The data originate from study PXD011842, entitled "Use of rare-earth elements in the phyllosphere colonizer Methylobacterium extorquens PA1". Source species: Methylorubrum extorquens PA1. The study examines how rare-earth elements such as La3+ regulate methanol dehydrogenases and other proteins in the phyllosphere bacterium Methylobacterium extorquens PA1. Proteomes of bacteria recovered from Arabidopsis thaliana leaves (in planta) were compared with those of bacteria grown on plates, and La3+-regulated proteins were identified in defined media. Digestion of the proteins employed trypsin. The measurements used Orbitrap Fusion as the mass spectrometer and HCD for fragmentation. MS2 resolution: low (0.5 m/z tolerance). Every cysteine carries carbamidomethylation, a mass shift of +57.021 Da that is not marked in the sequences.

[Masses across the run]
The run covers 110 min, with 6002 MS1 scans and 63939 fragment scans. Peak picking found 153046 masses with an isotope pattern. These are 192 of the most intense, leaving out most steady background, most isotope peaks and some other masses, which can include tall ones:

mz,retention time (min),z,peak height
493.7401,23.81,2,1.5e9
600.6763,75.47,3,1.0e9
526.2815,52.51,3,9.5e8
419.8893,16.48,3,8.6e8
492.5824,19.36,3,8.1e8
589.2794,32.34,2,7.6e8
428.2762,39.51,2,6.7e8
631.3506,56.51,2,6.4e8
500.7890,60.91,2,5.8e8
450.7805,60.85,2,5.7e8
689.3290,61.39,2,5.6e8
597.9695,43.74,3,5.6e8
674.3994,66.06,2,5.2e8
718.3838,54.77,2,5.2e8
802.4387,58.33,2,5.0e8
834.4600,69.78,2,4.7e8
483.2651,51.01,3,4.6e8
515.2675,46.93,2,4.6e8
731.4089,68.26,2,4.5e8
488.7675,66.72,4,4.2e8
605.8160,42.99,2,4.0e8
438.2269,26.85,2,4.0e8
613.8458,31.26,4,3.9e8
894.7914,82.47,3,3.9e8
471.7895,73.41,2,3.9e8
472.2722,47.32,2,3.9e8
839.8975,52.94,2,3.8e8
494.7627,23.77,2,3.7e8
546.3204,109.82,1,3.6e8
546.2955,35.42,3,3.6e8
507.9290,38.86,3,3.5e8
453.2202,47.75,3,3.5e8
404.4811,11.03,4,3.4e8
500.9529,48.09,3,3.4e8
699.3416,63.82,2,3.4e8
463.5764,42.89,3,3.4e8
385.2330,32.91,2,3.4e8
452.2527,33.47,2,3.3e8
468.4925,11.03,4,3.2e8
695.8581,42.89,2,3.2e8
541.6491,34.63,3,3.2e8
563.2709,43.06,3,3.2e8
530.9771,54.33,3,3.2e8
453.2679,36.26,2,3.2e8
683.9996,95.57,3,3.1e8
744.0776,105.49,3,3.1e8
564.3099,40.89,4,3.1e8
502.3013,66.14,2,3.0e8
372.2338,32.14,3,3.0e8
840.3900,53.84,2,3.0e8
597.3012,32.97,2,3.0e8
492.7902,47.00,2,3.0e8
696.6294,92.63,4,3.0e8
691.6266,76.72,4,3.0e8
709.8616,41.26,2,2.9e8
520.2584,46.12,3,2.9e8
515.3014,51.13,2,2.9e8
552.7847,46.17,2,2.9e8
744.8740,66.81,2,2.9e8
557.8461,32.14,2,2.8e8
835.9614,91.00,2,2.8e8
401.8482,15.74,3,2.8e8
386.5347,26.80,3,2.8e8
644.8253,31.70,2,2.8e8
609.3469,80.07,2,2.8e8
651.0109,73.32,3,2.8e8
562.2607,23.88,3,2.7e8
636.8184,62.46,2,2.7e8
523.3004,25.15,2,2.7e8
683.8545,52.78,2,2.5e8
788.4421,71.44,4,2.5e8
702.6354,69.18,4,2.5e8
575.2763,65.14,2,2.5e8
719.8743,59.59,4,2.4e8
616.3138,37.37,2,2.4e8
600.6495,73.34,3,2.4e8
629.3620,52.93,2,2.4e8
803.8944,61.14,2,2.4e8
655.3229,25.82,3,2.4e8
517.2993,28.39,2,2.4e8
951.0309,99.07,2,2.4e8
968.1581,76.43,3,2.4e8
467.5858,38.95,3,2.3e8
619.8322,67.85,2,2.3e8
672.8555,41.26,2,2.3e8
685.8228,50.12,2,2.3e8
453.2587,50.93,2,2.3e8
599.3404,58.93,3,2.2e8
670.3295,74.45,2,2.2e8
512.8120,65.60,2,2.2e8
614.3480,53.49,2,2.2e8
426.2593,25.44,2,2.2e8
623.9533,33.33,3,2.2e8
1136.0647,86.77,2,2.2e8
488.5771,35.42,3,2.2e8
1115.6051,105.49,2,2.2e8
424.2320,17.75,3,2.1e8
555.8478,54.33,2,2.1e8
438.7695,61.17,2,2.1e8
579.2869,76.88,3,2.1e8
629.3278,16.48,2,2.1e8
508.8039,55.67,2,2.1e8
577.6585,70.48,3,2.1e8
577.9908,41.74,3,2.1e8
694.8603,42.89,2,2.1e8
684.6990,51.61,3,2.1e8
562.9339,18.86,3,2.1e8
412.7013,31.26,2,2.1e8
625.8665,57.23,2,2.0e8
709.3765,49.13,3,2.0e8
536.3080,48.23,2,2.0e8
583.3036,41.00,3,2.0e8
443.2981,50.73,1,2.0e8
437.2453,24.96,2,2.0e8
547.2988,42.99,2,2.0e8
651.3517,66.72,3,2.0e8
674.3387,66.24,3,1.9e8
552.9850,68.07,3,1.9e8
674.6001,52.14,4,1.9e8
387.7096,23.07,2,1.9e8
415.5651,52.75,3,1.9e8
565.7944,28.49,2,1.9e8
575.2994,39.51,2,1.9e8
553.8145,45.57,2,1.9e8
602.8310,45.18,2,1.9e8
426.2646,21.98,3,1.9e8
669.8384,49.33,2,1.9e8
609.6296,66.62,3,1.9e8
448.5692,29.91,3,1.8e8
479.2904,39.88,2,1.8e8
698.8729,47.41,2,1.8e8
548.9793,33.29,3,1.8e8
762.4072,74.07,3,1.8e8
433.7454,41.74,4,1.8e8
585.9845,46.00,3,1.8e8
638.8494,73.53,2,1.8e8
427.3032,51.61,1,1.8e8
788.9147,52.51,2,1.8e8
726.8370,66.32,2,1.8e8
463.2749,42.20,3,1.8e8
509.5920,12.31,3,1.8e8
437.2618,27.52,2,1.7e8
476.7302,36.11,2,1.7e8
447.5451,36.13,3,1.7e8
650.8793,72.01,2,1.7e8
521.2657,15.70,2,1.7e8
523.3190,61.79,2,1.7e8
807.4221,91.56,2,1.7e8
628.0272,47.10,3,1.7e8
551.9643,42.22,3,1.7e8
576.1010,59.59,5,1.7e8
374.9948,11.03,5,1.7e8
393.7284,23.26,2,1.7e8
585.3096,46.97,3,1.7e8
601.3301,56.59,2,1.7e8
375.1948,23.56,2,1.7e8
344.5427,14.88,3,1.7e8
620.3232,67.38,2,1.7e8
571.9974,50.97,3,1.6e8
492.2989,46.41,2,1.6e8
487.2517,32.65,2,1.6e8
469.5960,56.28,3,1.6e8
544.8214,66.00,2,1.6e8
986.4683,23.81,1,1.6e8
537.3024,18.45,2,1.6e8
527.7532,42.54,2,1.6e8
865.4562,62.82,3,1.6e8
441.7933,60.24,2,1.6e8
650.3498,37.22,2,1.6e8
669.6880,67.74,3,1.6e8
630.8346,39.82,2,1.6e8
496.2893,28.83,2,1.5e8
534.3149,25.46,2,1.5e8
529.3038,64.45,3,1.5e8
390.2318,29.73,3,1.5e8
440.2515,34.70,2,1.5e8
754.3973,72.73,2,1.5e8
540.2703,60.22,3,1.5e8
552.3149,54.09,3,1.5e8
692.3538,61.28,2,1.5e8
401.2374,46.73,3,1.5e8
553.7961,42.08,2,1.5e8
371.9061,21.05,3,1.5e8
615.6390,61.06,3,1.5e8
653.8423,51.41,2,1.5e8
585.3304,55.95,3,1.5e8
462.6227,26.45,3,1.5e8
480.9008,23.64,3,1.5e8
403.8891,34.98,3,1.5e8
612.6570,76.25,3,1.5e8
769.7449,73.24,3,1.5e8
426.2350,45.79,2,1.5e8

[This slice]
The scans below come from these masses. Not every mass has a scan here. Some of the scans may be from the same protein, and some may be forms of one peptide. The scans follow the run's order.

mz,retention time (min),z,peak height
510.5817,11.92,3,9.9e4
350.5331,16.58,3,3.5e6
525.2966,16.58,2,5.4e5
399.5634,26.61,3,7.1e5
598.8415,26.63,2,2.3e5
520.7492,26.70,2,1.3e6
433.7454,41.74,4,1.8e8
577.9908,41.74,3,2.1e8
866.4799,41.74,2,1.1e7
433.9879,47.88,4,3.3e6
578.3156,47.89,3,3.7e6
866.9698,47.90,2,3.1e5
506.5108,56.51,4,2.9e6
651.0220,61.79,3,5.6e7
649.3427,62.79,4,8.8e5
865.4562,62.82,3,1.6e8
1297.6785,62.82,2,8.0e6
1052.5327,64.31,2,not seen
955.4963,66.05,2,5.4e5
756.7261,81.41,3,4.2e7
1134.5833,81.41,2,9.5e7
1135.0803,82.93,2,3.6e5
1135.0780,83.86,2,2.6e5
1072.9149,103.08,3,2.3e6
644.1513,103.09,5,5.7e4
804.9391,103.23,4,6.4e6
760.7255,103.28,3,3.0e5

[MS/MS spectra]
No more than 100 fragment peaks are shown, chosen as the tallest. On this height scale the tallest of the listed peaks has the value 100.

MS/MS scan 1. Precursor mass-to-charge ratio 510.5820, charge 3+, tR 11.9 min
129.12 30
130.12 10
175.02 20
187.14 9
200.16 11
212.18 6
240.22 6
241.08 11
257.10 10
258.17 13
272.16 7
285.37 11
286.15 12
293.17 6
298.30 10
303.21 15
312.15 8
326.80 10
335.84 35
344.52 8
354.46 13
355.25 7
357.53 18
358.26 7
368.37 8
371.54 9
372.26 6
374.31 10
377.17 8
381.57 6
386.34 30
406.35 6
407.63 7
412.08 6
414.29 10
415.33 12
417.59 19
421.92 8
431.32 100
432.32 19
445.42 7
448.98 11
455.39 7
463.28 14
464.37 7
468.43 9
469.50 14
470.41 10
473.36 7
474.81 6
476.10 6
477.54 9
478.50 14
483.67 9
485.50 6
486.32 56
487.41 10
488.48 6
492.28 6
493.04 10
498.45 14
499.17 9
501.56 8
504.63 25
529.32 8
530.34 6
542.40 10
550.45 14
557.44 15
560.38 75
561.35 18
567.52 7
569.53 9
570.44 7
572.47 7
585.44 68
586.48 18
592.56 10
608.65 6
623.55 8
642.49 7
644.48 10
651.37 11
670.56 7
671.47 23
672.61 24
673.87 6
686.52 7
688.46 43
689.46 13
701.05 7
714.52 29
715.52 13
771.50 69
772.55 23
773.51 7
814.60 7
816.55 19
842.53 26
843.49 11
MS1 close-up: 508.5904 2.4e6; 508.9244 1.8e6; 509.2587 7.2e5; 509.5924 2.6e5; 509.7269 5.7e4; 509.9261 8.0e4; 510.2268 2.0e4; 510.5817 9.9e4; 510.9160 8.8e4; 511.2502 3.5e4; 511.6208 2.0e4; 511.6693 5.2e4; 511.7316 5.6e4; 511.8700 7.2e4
Candidate: REEAVEGAQEGAQR (99%)
Fragment assignments: 303.21 is y2 | 374.31 is y3 | 386.34 is b7²⁺ | 414.29 is y4-NH3 | 415.33 is b3 | 421.92 is b8²⁺ | 431.32 is y4 | 432.32 is y4 isotope | 473.36 is y9²⁺ | 486.32 is b4 | 487.41 is b4 isotope | 542.40 is y5-H2O | 550.45 is b10²⁺ | 557.44 is a5 | 560.38 is y5 | 561.35 is y5 isotope | 585.44 is b5 | 586.48 is b5 isotope | 688.46 is y6 | 689.46 is y6 isotope | 714.52 is b6 | 715.52 is b6 isotope | 771.50 is b7 | 772.55 is b7 isotope | 816.55 is y8 | 842.53 is b8 | 843.49 is b8 isotope

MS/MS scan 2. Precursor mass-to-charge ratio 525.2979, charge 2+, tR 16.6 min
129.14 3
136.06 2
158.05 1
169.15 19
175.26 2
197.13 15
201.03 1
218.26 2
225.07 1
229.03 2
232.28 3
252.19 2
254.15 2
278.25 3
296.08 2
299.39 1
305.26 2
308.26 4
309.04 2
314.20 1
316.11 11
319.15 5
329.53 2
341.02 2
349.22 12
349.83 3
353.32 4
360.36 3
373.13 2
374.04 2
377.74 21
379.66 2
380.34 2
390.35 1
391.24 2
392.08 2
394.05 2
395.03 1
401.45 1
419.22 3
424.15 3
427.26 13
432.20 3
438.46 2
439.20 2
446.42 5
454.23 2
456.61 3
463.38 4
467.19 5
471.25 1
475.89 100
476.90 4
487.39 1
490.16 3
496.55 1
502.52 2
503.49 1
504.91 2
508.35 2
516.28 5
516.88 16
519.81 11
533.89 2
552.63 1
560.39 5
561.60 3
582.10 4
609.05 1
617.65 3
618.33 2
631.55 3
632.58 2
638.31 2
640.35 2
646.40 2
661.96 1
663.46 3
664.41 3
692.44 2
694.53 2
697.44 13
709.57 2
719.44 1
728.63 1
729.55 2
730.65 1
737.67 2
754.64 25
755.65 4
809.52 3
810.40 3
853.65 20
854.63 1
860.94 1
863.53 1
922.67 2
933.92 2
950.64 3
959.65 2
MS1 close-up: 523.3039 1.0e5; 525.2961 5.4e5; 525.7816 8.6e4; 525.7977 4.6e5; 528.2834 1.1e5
Candidate: VPVGHNTLGR (99%)
Fragment assignments: 169.15 is a2 | 175.26 is y1 | 197.13 is b2 | 232.28 is y2 | 278.25 is b3-H2O | 349.22 is y6²⁺ | 353.32 is b4 | 377.74 is y7²⁺ | 427.26 is y8²⁺ | 446.42 is y4 | 475.89 is y9²⁺ | 560.39 is y5 | 697.44 is y6 | 754.64 is y7 | 755.65 is y7 isotope | 853.65 is y8 | 854.63 is y8 isotope | 950.64 is y9

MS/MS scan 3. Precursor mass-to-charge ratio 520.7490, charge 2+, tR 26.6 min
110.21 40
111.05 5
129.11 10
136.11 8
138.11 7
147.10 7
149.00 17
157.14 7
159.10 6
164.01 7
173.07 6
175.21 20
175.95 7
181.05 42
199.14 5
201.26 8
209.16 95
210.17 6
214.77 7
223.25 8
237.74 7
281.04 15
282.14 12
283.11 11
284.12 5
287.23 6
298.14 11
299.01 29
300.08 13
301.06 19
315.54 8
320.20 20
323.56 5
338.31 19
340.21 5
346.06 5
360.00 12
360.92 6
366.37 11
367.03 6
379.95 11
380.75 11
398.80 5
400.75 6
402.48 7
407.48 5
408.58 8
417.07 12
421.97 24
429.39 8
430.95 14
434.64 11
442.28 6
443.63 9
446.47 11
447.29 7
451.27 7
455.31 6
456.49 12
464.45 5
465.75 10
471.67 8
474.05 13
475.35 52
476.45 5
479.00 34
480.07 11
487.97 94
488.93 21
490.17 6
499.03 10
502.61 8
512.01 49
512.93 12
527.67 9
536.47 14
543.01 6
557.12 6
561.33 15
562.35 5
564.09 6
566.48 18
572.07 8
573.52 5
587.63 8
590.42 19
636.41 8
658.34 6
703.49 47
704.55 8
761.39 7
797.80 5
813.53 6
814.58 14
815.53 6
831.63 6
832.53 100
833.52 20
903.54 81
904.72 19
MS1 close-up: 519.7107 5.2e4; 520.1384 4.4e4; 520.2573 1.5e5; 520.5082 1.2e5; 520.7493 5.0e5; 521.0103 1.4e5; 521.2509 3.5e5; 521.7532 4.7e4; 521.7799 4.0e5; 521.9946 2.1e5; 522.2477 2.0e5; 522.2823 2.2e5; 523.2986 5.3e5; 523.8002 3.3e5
Candidate: HAEIDWNR (99%)
Fragment assignments: 175.21 is y1 | 209.16 is b2 | 320.20 is b3-H2O | 338.31 is b3 | 417.07 is y6²⁺ | 451.27 is b4 | 475.35 is y3 | 476.45 is y3 isotope | 512.01 is p-H2O²⁺ | 566.48 is b5 | 590.42 is y4 | 703.49 is y5 | 704.55 is y5 isotope | 832.53 is y6 | 833.52 is y6 isotope | 903.54 is y7 | 904.72 is y7 isotope

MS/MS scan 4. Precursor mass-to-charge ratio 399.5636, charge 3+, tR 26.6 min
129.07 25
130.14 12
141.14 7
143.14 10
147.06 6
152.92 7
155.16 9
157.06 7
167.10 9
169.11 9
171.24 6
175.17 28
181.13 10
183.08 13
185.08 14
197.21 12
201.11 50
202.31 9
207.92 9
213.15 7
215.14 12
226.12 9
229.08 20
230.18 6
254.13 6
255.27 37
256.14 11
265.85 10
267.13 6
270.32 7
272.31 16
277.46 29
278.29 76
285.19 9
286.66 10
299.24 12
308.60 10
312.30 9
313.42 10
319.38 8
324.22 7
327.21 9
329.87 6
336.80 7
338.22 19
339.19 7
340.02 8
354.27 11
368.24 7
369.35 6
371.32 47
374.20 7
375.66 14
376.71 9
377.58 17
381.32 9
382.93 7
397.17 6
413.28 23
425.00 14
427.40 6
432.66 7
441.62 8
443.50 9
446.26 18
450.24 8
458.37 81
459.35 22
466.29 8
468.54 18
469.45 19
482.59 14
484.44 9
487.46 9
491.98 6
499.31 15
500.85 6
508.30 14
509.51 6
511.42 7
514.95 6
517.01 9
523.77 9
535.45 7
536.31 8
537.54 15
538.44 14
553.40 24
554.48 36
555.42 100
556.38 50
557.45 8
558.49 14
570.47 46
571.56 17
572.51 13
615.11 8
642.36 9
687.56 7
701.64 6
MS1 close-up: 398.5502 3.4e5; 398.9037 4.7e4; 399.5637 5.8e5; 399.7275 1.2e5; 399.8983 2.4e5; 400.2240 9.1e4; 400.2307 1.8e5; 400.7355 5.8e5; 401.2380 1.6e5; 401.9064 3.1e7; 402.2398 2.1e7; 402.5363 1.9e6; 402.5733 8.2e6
Candidate: KGGLGASAPSVPR (99%)
Fragment assignments: 175.17 is y1 | 255.27 is y2-NH3 | 272.31 is y2 | 278.29 is y5²⁺ | 354.27 is y3-NH3 | 371.32 is y3 | 413.28 is b5 | 458.37 is y4 | 459.35 is y4 isotope | 484.44 is b6 | 555.42 is y5 | 642.36 is b8

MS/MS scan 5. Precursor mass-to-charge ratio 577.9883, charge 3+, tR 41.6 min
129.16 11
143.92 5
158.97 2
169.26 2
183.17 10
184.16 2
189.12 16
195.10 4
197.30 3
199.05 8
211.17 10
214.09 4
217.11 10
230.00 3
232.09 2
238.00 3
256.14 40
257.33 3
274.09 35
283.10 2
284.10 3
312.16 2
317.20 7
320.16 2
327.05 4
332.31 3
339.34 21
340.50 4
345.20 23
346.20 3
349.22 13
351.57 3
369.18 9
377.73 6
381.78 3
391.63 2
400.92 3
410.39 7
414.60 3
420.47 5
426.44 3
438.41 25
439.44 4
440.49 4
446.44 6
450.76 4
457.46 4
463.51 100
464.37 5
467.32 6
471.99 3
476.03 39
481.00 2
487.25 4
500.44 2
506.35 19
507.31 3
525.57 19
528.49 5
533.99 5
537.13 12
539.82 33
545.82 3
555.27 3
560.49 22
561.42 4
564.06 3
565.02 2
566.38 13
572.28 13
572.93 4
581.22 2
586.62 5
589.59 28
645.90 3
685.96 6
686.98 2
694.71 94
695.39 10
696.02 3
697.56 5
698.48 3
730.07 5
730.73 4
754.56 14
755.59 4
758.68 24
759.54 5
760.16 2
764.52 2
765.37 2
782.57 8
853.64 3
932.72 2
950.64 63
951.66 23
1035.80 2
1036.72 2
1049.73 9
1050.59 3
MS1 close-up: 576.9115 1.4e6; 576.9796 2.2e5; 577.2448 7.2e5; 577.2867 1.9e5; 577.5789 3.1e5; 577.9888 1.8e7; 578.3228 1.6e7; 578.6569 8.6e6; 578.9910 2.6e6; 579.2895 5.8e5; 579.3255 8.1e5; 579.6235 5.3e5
Compared with scan 2, the neutral mass is about 682.36 Da heavier. Recurring here: scan 2's y4, y5, y6, y6²⁺, y7, y8, y9 and y9²⁺.
Candidate: DTGAPIKVPVGHNTLGR (99%)
Fragment assignments: 189.12 is a2 | 199.05 is b2-H2O | 217.11 is b2 | 232.09 is y2 | 256.14 is b3-H2O | 274.09 is b3 | 345.20 is y3 or b4 | 349.22 is y6²⁺ | 446.44 is y4 | 463.51 is y13³⁺ or b14³⁺ | 476.03 is y9²⁺ | 506.35 is y15³⁺ | 525.57 is y10²⁺ | 539.82 is y16³⁺ | 555.27 is b6 | 560.49 is y5 | 561.42 is y5 isotope | 572.28 is p-H2O³⁺ | 589.59 is y11²⁺ | 645.90 is y12²⁺ | 694.71 is y13²⁺ or b14²⁺ | 697.56 is y6 | 698.48 is y6 isotope | 730.07 is y14²⁺ | 754.56 is y7 | 755.59 is y7 isotope | 758.68 is y15²⁺ | 782.57 is b8 | 853.64 is y8 | 950.64 is y9 | 951.66 is y9 isotope | 1049.73 is y10 | 1050.59 is y10 isotope

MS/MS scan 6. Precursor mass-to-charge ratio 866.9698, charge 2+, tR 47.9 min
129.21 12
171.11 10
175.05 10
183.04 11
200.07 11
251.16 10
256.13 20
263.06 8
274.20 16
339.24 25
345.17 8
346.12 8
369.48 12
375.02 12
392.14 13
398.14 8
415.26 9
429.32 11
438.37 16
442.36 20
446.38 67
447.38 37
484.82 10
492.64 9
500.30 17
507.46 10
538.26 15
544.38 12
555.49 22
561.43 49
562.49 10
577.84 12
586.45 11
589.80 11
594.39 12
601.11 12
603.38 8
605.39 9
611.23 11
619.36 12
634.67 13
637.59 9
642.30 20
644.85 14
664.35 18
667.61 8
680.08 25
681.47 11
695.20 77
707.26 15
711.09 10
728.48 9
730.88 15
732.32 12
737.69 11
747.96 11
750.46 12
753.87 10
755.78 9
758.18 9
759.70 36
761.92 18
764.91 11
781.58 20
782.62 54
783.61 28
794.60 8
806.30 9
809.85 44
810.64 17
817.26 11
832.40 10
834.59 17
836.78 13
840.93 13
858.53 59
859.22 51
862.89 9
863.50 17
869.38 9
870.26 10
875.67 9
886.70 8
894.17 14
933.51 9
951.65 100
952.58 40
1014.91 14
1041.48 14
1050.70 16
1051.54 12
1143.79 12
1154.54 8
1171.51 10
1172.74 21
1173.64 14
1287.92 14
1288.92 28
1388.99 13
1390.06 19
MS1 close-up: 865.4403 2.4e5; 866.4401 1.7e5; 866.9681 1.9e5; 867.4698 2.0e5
Relative to scan 5, the neutral mass is about 0.98 Da heavier. The peaks in common include that scan's b3, b6, b8 and y4.
Candidate: DTGAPIKVPVGHN[+0.9840]TLGR (90%)
Fragment assignments: 256.13 is b3-H2O | 274.20 is b3 | 345.17 is b4 or y3 | 442.36 is b5 | 446.38 is y4 | 544.38 is y5-NH3 | 555.49 is b6 | 561.43 is y5 | 562.49 is y5 isotope | 681.47 is y6-NH3 | 695.20 is y13²⁺ or b14²⁺ | 782.62 is b8 | 783.61 is b8 isotope | 809.85 is y16²⁺ | 951.65 is y9 | 952.58 is y9 isotope | 1050.70 is y10 | 1051.54 is y10 isotope | 1172.74 is b12 | 1173.64 is b12 isotope | 1388.99 is y13 or b14

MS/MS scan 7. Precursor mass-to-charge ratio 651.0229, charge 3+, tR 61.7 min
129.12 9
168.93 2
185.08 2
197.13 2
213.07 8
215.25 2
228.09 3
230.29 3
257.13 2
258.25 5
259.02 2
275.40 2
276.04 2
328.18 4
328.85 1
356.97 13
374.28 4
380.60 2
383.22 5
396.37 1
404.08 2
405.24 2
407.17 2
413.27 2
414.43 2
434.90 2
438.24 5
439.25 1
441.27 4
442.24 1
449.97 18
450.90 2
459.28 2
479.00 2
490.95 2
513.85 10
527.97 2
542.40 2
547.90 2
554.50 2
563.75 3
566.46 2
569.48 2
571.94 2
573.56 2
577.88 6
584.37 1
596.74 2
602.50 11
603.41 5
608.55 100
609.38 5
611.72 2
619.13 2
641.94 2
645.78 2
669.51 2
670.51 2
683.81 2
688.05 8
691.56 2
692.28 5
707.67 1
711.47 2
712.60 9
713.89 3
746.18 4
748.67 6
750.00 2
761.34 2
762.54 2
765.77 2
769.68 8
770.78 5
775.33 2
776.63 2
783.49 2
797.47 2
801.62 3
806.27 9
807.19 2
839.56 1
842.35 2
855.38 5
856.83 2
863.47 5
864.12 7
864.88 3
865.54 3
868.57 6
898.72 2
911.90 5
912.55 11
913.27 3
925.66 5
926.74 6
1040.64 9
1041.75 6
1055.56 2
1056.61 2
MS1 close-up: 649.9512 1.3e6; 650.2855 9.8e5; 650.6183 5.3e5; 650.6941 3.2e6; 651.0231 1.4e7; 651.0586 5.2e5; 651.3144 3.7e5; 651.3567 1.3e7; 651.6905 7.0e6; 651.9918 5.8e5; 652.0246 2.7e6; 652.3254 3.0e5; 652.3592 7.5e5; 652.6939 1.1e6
Candidate: KQDLNAWAAGAGIAAVPAAR (40%); or GAPDDLTKLNGVGPQLVQK via the M+1 peak (25%)
Fragment assignments, taking the likeliest candidate: 129.12 is b2²⁺ | 563.75 is b11²⁺ | 670.51 is b6 | 769.68 is b16²⁺

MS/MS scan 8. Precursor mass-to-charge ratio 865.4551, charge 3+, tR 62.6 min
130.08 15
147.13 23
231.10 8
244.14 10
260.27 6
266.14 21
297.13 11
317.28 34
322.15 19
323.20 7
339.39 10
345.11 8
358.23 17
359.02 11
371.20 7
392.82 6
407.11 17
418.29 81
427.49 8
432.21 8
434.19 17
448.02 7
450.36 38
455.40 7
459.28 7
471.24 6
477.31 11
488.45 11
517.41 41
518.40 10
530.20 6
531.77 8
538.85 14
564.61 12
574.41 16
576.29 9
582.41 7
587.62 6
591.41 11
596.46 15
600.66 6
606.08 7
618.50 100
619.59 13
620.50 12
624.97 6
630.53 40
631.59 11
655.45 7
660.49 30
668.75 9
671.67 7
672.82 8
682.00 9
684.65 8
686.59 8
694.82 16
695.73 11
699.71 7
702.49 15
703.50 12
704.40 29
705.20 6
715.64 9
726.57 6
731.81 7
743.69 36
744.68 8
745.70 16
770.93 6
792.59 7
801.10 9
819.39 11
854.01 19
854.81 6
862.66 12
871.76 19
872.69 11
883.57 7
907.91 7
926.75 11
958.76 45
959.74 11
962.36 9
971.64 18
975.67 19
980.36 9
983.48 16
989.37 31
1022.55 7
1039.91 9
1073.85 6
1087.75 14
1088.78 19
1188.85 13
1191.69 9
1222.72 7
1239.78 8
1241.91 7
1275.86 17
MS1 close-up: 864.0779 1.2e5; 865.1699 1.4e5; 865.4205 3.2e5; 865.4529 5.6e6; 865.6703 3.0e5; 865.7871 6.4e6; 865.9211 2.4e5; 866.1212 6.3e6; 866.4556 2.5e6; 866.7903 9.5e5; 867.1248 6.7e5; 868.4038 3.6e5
Candidate: AIHQPAPPYTDQSTESQILVTGIK (99%)
Fragment assignments: 147.13 is y1 | 260.27 is y2 | 317.28 is y3 | 322.15 is b3 | 358.23 is b7²⁺ | 407.11 is b8²⁺ | 418.29 is y4 | 450.36 is b4 | 488.45 is b9²⁺ | 517.41 is y5 | 518.40 is y5 isotope | 538.85 is b10²⁺ | 596.46 is b11²⁺ | 618.50 is b6 | 619.59 is b6 isotope | 630.53 is y6 | 631.59 is y6 isotope | 660.49 is b12²⁺ | 702.49 is y13²⁺ | 715.64 is b7 | 726.57 is y7-NH3 | 743.69 is y7 | 744.68 is y7 isotope | 745.70 is b14-H2O²⁺ | 862.66 is b16²⁺ | 871.76 is y8 | 872.69 is y8 isotope | 926.75 is b17²⁺ | 958.76 is y9 | 959.74 is y9 isotope | 975.67 is b9 | 989.37 is y18²⁺ | 1039.91 is b19²⁺ | 1087.75 is y10 | 1188.85 is y11 | 1191.69 is b11 | 1275.86 is y12

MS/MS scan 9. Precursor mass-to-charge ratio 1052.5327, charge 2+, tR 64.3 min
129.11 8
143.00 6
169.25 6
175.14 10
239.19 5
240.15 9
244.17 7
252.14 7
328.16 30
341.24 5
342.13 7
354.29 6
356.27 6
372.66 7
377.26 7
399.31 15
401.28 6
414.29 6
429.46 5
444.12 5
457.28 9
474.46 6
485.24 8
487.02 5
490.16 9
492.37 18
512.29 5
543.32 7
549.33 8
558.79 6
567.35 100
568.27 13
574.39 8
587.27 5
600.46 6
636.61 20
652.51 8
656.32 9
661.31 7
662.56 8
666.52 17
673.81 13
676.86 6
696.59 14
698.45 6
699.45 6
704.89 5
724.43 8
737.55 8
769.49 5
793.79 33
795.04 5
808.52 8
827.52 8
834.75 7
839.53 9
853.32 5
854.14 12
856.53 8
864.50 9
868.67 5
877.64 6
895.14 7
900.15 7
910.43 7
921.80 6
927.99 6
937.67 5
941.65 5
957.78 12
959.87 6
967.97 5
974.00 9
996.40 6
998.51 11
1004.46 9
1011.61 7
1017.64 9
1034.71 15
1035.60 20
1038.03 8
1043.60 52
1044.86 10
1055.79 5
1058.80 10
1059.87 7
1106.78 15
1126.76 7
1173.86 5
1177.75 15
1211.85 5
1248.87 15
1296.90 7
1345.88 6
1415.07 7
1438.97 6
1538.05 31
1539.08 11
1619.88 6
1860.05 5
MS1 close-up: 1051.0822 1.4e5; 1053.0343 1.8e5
Candidate: KQDLNAWAAGAGIAAVPAAHDG (99%)
Fragment assignments: 239.19 is b2-H2O | 240.15 is b2-NH3 | 328.16 is y3 | 354.29 is b3-H2O | 399.31 is y4 | 457.28 is a4 | 485.24 is b4 | 490.16 is y11²⁺ | 549.33 is y6-H2O | 567.35 is y6 | 568.27 is y6 isotope | 652.51 is b6-H2O | 666.52 is y7 | 737.55 is y8 | 808.52 is y9 | 839.53 is b7-NH3 | 856.53 is b7 | 921.80 is y10 | 957.78 is b20²⁺ | 998.51 is b9 | 1043.60 is p-H2O²⁺ | 1055.79 is b10 | 1106.78 is y13 | 1126.76 is b11 | 1177.75 is y14 | 1248.87 is y15 | 1296.90 is b13 | 1438.97 is b15 | 1538.05 is b16 | 1539.08 is b16 isotope | 1619.88 is y18

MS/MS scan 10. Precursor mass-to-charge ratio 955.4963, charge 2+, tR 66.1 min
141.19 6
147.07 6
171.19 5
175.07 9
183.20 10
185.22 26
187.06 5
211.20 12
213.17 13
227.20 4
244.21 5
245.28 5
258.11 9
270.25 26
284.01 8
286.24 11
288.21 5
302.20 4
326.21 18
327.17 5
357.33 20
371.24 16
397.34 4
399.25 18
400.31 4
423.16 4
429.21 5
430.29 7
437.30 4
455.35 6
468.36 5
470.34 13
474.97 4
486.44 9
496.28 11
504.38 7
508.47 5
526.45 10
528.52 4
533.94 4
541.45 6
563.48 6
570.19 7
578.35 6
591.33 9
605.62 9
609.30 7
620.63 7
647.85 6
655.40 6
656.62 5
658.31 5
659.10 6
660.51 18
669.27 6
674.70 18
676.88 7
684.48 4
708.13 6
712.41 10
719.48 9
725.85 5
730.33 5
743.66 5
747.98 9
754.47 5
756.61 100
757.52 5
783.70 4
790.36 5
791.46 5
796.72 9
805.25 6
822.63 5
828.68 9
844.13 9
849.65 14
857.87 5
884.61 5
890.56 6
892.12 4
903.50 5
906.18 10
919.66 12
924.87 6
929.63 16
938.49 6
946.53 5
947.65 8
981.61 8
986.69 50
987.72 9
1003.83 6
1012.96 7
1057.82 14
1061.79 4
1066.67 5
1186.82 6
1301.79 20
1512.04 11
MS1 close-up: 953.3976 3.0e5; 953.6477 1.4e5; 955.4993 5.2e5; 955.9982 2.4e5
Candidate: VIGEPIDEAGPIQSDTLR (99%)
Fragment assignments: 175.07 is y1 | 185.22 is a2 | 213.17 is b2 | 270.25 is b3 | 288.21 is y2 | 371.24 is a4 or y3-H2O | 399.25 is b4 | 400.31 is b4 isotope | 468.36 is a5 | 486.44 is y4-H2O | 496.28 is b5 | 504.38 is y4 | 591.33 is y5 | 708.13 is y13²⁺ | 719.48 is y6 | 756.61 is y14²⁺ | 849.65 is y16²⁺ | 906.18 is y17²⁺ | 929.63 is y8 | 981.61 is b10 | 986.69 is y9 | 987.72 is y9 isotope | 1057.82 is y10 | 1186.82 is y11 | 1301.79 is y12 | 1512.04 is y14

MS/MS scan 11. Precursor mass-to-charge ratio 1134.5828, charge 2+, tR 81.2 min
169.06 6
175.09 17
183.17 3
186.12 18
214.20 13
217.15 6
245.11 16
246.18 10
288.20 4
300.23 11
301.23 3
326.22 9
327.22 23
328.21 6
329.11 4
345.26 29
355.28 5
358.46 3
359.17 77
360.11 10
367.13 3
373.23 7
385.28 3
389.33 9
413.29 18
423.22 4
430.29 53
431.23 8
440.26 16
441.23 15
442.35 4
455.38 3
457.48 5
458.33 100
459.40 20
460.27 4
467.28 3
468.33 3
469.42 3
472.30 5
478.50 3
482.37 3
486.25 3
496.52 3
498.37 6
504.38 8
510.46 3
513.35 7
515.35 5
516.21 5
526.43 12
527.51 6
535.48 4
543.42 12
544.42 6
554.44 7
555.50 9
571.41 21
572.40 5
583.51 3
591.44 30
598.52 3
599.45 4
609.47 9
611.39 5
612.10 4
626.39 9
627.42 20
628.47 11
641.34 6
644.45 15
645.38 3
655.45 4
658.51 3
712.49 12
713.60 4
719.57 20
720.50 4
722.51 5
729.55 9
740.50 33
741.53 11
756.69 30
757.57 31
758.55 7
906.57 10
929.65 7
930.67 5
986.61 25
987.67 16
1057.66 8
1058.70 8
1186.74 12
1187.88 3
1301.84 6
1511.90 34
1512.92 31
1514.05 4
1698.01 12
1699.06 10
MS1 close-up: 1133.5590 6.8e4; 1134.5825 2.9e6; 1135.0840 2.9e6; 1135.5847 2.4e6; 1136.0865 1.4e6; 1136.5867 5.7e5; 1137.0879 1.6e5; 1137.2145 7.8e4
Against scan 10, the neutral mass is about 358.17 Da heavier. Shared peaks include scan 10's y6, y8, y9, y10, y11, y12, y14 and y14²⁺. Shifted by that mass: that scan's b2 to 571.41 (b5 here), b4 to 757.57 (b7 here).
Candidate: IMNVIGEPIDEAGPIQSDTLR (99%)
Fragment assignments: 175.09 is y1 | 217.15 is a2 | 245.11 is b2 | 288.20 is y2 | 359.17 is b3 | 360.11 is b3 isotope | 389.33 is y3 | 430.29 is a4 | 440.26 is b4-H2O | 458.33 is b4 | 459.40 is b4 isotope | 486.25 is y4-H2O | 504.38 is y4 | 543.42 is a5 | 554.44 is b5-NH3 | 571.41 is b5 | 572.40 is b5 isotope | 591.44 is y5 | 611.39 is b6-NH3 | 719.57 is y6 | 720.50 is y6 isotope | 729.55 is a7 | 740.50 is b7-NH3 | 741.53 is b7-NH3 isotope | 756.69 is y14²⁺ | 757.57 is b7 | 758.55 is b7 isotope | 929.65 is y8 | 930.67 is y8 isotope | 986.61 is y9 | 987.67 is y9 isotope | 1057.66 is y10 | 1186.74 is y11 | 1187.88 is y11 isotope | 1301.84 is y12 | 1511.90 is y14 | 1512.92 is y14 isotope | 1698.01 is y16 | 1699.06 is y16 isotope

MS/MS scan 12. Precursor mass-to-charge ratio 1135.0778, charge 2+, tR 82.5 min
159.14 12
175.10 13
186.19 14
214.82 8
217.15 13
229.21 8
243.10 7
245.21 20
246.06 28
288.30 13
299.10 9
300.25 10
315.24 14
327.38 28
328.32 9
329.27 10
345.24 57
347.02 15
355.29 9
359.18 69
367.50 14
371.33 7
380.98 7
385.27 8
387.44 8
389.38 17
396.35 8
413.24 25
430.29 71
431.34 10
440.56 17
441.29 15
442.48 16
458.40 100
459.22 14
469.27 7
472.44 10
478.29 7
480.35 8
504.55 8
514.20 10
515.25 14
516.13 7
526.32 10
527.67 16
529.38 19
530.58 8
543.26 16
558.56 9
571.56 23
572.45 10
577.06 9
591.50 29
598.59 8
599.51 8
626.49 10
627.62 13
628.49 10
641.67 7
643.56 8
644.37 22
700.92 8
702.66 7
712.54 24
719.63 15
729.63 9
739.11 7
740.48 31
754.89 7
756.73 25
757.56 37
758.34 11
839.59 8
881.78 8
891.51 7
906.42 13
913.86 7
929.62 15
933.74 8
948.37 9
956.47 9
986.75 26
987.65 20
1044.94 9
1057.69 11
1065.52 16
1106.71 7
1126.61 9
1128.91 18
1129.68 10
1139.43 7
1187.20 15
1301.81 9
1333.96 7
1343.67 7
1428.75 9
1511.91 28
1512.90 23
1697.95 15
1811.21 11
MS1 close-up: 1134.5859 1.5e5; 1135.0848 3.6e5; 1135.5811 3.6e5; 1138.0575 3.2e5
Candidate: IMNVIGEPIDEAGPIQSDTLR via the M+1 peak (90%)
Fragment assignments: 245.21 is b2 | 288.30 is y2 | 359.18 is b3 | 371.33 is y3-H2O | 389.38 is y3 | 441.29 is b4-NH3 | 458.40 is b4 | 459.22 is b4 isotope | 504.55 is y4 | 529.38 is y10²⁺ | 571.56 is b5 | 572.45 is b5 isotope | 591.50 is y5 | 628.49 is b6 | 719.63 is y6 | 729.63 is a7 | 740.48 is b7-NH3 | 756.73 is y14²⁺ | 757.56 is b7 | 929.62 is y8 | 986.75 is y9 | 987.65 is y9 isotope | 1057.69 is y10 | 1301.81 is y12 | 1511.91 is y14 | 1512.90 is y14 isotope | 1697.95 is y16 | 1811.21 is y17

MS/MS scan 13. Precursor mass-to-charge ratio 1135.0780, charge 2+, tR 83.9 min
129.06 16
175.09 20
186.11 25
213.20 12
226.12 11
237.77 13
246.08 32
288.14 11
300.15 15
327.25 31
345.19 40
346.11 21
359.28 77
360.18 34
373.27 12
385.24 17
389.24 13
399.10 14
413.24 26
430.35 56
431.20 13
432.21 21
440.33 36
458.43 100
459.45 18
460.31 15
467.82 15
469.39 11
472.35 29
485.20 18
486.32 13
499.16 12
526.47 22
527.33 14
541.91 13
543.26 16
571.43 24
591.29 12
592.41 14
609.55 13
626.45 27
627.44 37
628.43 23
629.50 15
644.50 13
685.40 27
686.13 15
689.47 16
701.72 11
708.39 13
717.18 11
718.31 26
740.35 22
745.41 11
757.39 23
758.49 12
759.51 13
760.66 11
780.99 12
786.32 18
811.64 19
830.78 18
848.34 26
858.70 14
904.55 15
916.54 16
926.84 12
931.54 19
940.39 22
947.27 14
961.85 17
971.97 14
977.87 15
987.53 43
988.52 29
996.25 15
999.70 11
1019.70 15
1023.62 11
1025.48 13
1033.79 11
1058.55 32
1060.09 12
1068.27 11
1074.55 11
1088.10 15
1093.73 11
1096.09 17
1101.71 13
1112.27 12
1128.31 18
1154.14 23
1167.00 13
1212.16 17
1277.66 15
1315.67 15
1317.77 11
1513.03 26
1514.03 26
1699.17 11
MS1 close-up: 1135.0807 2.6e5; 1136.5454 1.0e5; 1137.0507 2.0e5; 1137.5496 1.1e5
Against scan 11, the neutral mass is about 0.99 Da heavier. The peaks in common include that scan's b3, b4, b5, b7, y1, y2, y3 and y5.
Candidate: IMNVIGEPIDEAGPIQ[+0.9840]SDTLR (90%)
Fragment assignments: 175.09 is y1 | 288.14 is y2 | 359.28 is b3 | 389.24 is y3 | 430.35 is a4 | 440.33 is b4-H2O | 458.43 is b4 | 459.45 is b4 isotope | 571.43 is b5 | 591.29 is y5 | 708.39 is y13²⁺ | 740.35 is b7-NH3 | 757.39 is b7 | 758.49 is b7 isotope | 987.53 is y9 | 988.52 is y9 isotope | 1058.55 is y10 | 1513.03 is y14 | 1514.03 is y14 isotope

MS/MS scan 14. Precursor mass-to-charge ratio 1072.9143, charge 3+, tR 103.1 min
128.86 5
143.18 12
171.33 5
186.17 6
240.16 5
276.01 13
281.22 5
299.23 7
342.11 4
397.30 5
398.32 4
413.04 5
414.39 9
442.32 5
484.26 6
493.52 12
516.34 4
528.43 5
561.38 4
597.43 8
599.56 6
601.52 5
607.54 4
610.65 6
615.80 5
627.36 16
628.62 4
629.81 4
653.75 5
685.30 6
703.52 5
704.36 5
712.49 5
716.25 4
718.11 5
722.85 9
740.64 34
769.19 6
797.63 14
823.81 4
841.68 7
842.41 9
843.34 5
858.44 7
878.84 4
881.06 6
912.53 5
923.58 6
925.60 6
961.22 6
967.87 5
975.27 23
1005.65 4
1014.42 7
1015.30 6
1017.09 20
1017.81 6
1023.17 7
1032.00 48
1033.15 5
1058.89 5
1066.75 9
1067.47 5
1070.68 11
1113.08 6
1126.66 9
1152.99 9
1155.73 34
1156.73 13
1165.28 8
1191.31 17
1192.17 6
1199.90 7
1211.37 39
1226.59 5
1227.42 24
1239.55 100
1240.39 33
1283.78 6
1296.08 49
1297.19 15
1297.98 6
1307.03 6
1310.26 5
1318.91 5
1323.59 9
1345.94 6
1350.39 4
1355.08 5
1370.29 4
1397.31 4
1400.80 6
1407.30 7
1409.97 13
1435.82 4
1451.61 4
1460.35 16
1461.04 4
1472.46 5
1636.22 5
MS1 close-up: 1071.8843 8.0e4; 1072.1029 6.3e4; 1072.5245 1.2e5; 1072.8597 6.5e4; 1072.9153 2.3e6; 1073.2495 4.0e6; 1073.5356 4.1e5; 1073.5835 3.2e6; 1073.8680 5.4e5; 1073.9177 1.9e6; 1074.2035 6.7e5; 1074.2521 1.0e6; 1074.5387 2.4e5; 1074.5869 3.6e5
Candidate: GKITQVIGPVVDVQFDDHLPEILNALETR (99%)
Fragment assignments: 186.17 is b2 | 276.01 is y2 | 299.23 is b3 | 528.43 is b5 | 627.36 is b6 | 718.11 is b14²⁺ | 740.64 is b7 | 797.63 is b8 | 975.27 is b18²⁺ | 1032.00 is b19²⁺ | 1155.73 is y10 | 1156.73 is y10 isotope | 1239.55 is y22²⁺ | 1296.08 is y23²⁺ | 1307.03 is b13 | 1350.39 is b25²⁺

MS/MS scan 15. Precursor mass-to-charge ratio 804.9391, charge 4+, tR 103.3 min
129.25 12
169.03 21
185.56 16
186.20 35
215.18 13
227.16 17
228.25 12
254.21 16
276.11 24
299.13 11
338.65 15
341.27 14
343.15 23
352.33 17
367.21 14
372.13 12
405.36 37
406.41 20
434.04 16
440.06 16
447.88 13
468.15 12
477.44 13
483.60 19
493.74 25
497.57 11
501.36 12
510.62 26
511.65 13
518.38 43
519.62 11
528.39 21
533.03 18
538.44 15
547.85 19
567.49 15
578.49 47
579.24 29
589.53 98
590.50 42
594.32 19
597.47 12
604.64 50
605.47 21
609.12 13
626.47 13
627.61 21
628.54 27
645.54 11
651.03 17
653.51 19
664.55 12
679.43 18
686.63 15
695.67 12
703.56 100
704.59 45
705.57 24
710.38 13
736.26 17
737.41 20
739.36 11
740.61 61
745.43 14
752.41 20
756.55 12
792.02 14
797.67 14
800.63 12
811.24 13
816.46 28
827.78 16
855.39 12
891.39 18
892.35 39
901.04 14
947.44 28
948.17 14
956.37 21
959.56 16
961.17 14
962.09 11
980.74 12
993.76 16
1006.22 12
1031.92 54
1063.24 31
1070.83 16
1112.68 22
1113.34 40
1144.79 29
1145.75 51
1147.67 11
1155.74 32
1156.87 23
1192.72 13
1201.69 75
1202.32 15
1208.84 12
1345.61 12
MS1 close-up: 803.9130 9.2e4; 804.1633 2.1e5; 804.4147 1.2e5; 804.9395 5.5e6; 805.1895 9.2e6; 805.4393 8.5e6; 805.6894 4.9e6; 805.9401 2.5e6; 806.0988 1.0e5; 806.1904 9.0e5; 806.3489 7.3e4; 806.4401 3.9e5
The same neutral mass as scan 14, in a different charge state and at about the same time. Recurring here: scan 14's b2, b5, b7, b8, b19²⁺ and y10.
Candidate: GKITQVIGPVVDVQFDDHLPEILNALETR (99%)
Fragment assignments: 186.20 is b2 | 352.33 is y6²⁺ | 405.36 is y3 | 447.88 is b9²⁺ | 497.57 is b10²⁺ | 501.36 is y4-NH3 | 518.38 is y4 | 528.39 is b5 | 578.49 is y10²⁺ | 589.53 is y5 | 590.50 is y5 isotope | 604.64 is b12²⁺ | 703.56 is y6 | 704.59 is y6 isotope | 740.61 is b7 | 797.67 is b8 | 800.63 is p-H2O⁴⁺ | 816.46 is y7 | 892.35 is y15²⁺ | 956.37 is y16²⁺ | 993.76 is b10 | 1031.92 is b19²⁺ | 1063.24 is y18²⁺ | 1112.68 is y19²⁺ | 1144.79 is b21²⁺ | 1155.74 is y10 | 1156.87 is y10 isotope | 1345.61 is y24²⁺

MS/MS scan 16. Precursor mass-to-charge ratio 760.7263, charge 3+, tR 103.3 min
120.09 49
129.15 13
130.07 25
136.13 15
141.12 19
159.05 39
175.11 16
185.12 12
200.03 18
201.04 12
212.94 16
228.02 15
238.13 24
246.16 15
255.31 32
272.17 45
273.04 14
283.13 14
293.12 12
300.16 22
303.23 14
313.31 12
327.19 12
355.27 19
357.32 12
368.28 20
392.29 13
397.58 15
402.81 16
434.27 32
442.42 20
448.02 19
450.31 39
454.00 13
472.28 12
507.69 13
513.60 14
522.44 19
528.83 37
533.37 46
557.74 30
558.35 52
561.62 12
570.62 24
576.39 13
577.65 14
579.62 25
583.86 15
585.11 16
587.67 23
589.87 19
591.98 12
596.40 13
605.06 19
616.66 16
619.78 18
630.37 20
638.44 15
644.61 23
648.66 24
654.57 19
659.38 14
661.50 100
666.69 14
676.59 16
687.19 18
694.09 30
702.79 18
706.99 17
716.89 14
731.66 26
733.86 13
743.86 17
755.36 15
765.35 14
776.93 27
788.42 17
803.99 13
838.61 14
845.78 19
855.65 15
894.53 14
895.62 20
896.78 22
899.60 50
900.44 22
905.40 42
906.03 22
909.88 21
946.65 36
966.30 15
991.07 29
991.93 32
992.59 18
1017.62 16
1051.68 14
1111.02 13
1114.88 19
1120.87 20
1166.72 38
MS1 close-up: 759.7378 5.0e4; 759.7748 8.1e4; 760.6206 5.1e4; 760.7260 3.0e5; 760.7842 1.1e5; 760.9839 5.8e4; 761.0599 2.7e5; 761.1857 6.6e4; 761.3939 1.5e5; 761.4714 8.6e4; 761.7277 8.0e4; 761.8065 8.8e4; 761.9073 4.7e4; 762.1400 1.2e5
Candidate: WLGDIRDYFPASVVQVMQR (99%)
Fragment assignments: 120.09 is imm(F) | 136.13 is imm(Y) | 272.17 is a2 | 303.23 is y2 | 357.32 is b3 | 434.27 is y3 | 472.28 is b4 | 533.37 is y4 | 583.86 is b9²⁺ | 661.50 is y5 | 905.40 is y15²⁺ | 946.65 is y8 | 991.07 is y17²⁺ | 1017.62 is y9 | 1166.72 is b9

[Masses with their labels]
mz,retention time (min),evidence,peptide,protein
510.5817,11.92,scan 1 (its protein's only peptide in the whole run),REEAVEGAQEGAQR,ABC transporter permease subunit (A0AAX3WFK2) (rests on one peptide)
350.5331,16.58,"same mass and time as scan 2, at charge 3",VPVGHNTLGR,atpD
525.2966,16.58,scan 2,VPVGHNTLGR,atpD
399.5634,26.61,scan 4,KGGLGASAPSVPR,VWA domain-containing protein (A0AAX3WM68)
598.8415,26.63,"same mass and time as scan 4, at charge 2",KGGLGASAPSVPR,VWA domain-containing protein (A0AAX3WM68)
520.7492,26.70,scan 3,HAEIDWNR,VWA domain-containing protein (A0AAX3WM68)
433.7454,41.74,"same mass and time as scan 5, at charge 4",DTGAPIKVPVGHNTLGR,atpD
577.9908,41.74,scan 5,DTGAPIKVPVGHNTLGR,atpD
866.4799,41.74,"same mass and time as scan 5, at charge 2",DTGAPIKVPVGHNTLGR,atpD
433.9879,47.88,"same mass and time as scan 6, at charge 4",DTGAPIKVPVGHN[+0.9840]TLGR,atpD
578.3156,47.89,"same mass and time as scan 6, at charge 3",DTGAPIKVPVGHN[+0.9840]TLGR,atpD
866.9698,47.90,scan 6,DTGAPIKVPVGHN[+0.9840]TLGR,atpD
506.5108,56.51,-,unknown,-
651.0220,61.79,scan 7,KQDLNAWAAGAGIAAVPAAR (only a guess),"a variant or close relative of VWA domain-containing protein (A0AAX3WM68), if the peptide is right"
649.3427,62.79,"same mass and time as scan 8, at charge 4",AIHQPAPPYTDQSTESQILVTGIK,atpD
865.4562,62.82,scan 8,AIHQPAPPYTDQSTESQILVTGIK,atpD
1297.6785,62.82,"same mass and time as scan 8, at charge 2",AIHQPAPPYTDQSTESQILVTGIK,atpD
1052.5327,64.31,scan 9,KQDLNAWAAGAGIAAVPAAHDG,VWA domain-containing protein (A0AAX3WM68)
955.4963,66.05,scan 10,VIGEPIDEAGPIQSDTLR,atpD
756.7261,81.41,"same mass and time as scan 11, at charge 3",IMNVIGEPIDEAGPIQSDTLR,atpD
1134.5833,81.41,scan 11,IMNVIGEPIDEAGPIQSDTLR,atpD
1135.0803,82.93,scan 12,IMNVIGEPIDEAGPIQSDTLR via the M+1 peak,atpD
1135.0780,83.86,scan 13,IMNVIGEPIDEAGPIQ[+0.9840]SDTLR,atpD
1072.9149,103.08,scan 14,GKITQVIGPVVDVQFDDHLPEILNALETR,atpD
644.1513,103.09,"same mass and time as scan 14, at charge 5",GKITQVIGPVVDVQFDDHLPEILNALETR,atpD
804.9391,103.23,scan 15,GKITQVIGPVVDVQFDDHLPEILNALETR,atpD
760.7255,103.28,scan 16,WLGDIRDYFPASVVQVMQR,VWA domain-containing protein (A0AAX3WM68)

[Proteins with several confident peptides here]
- Scans 2, 5, 6, 8, 10, 11, 12, 13, 14 and 15: 6 peptides of ATP synthase subunit beta (atpD, A0A1S1P256, Methylorubrum extorquens). These scans cover residues 15-43 and 81-142 of its 485 residues.
- Scans 3, 4, 9 and 16: 4 peptides of VWA domain-containing protein (KEC54_08725, A0AAX3WM68, Methylorubrum extorquens). These scans cover residues 48-79, 163-170 and 366-387 of its 387 residues. Scan 7 may belong here too.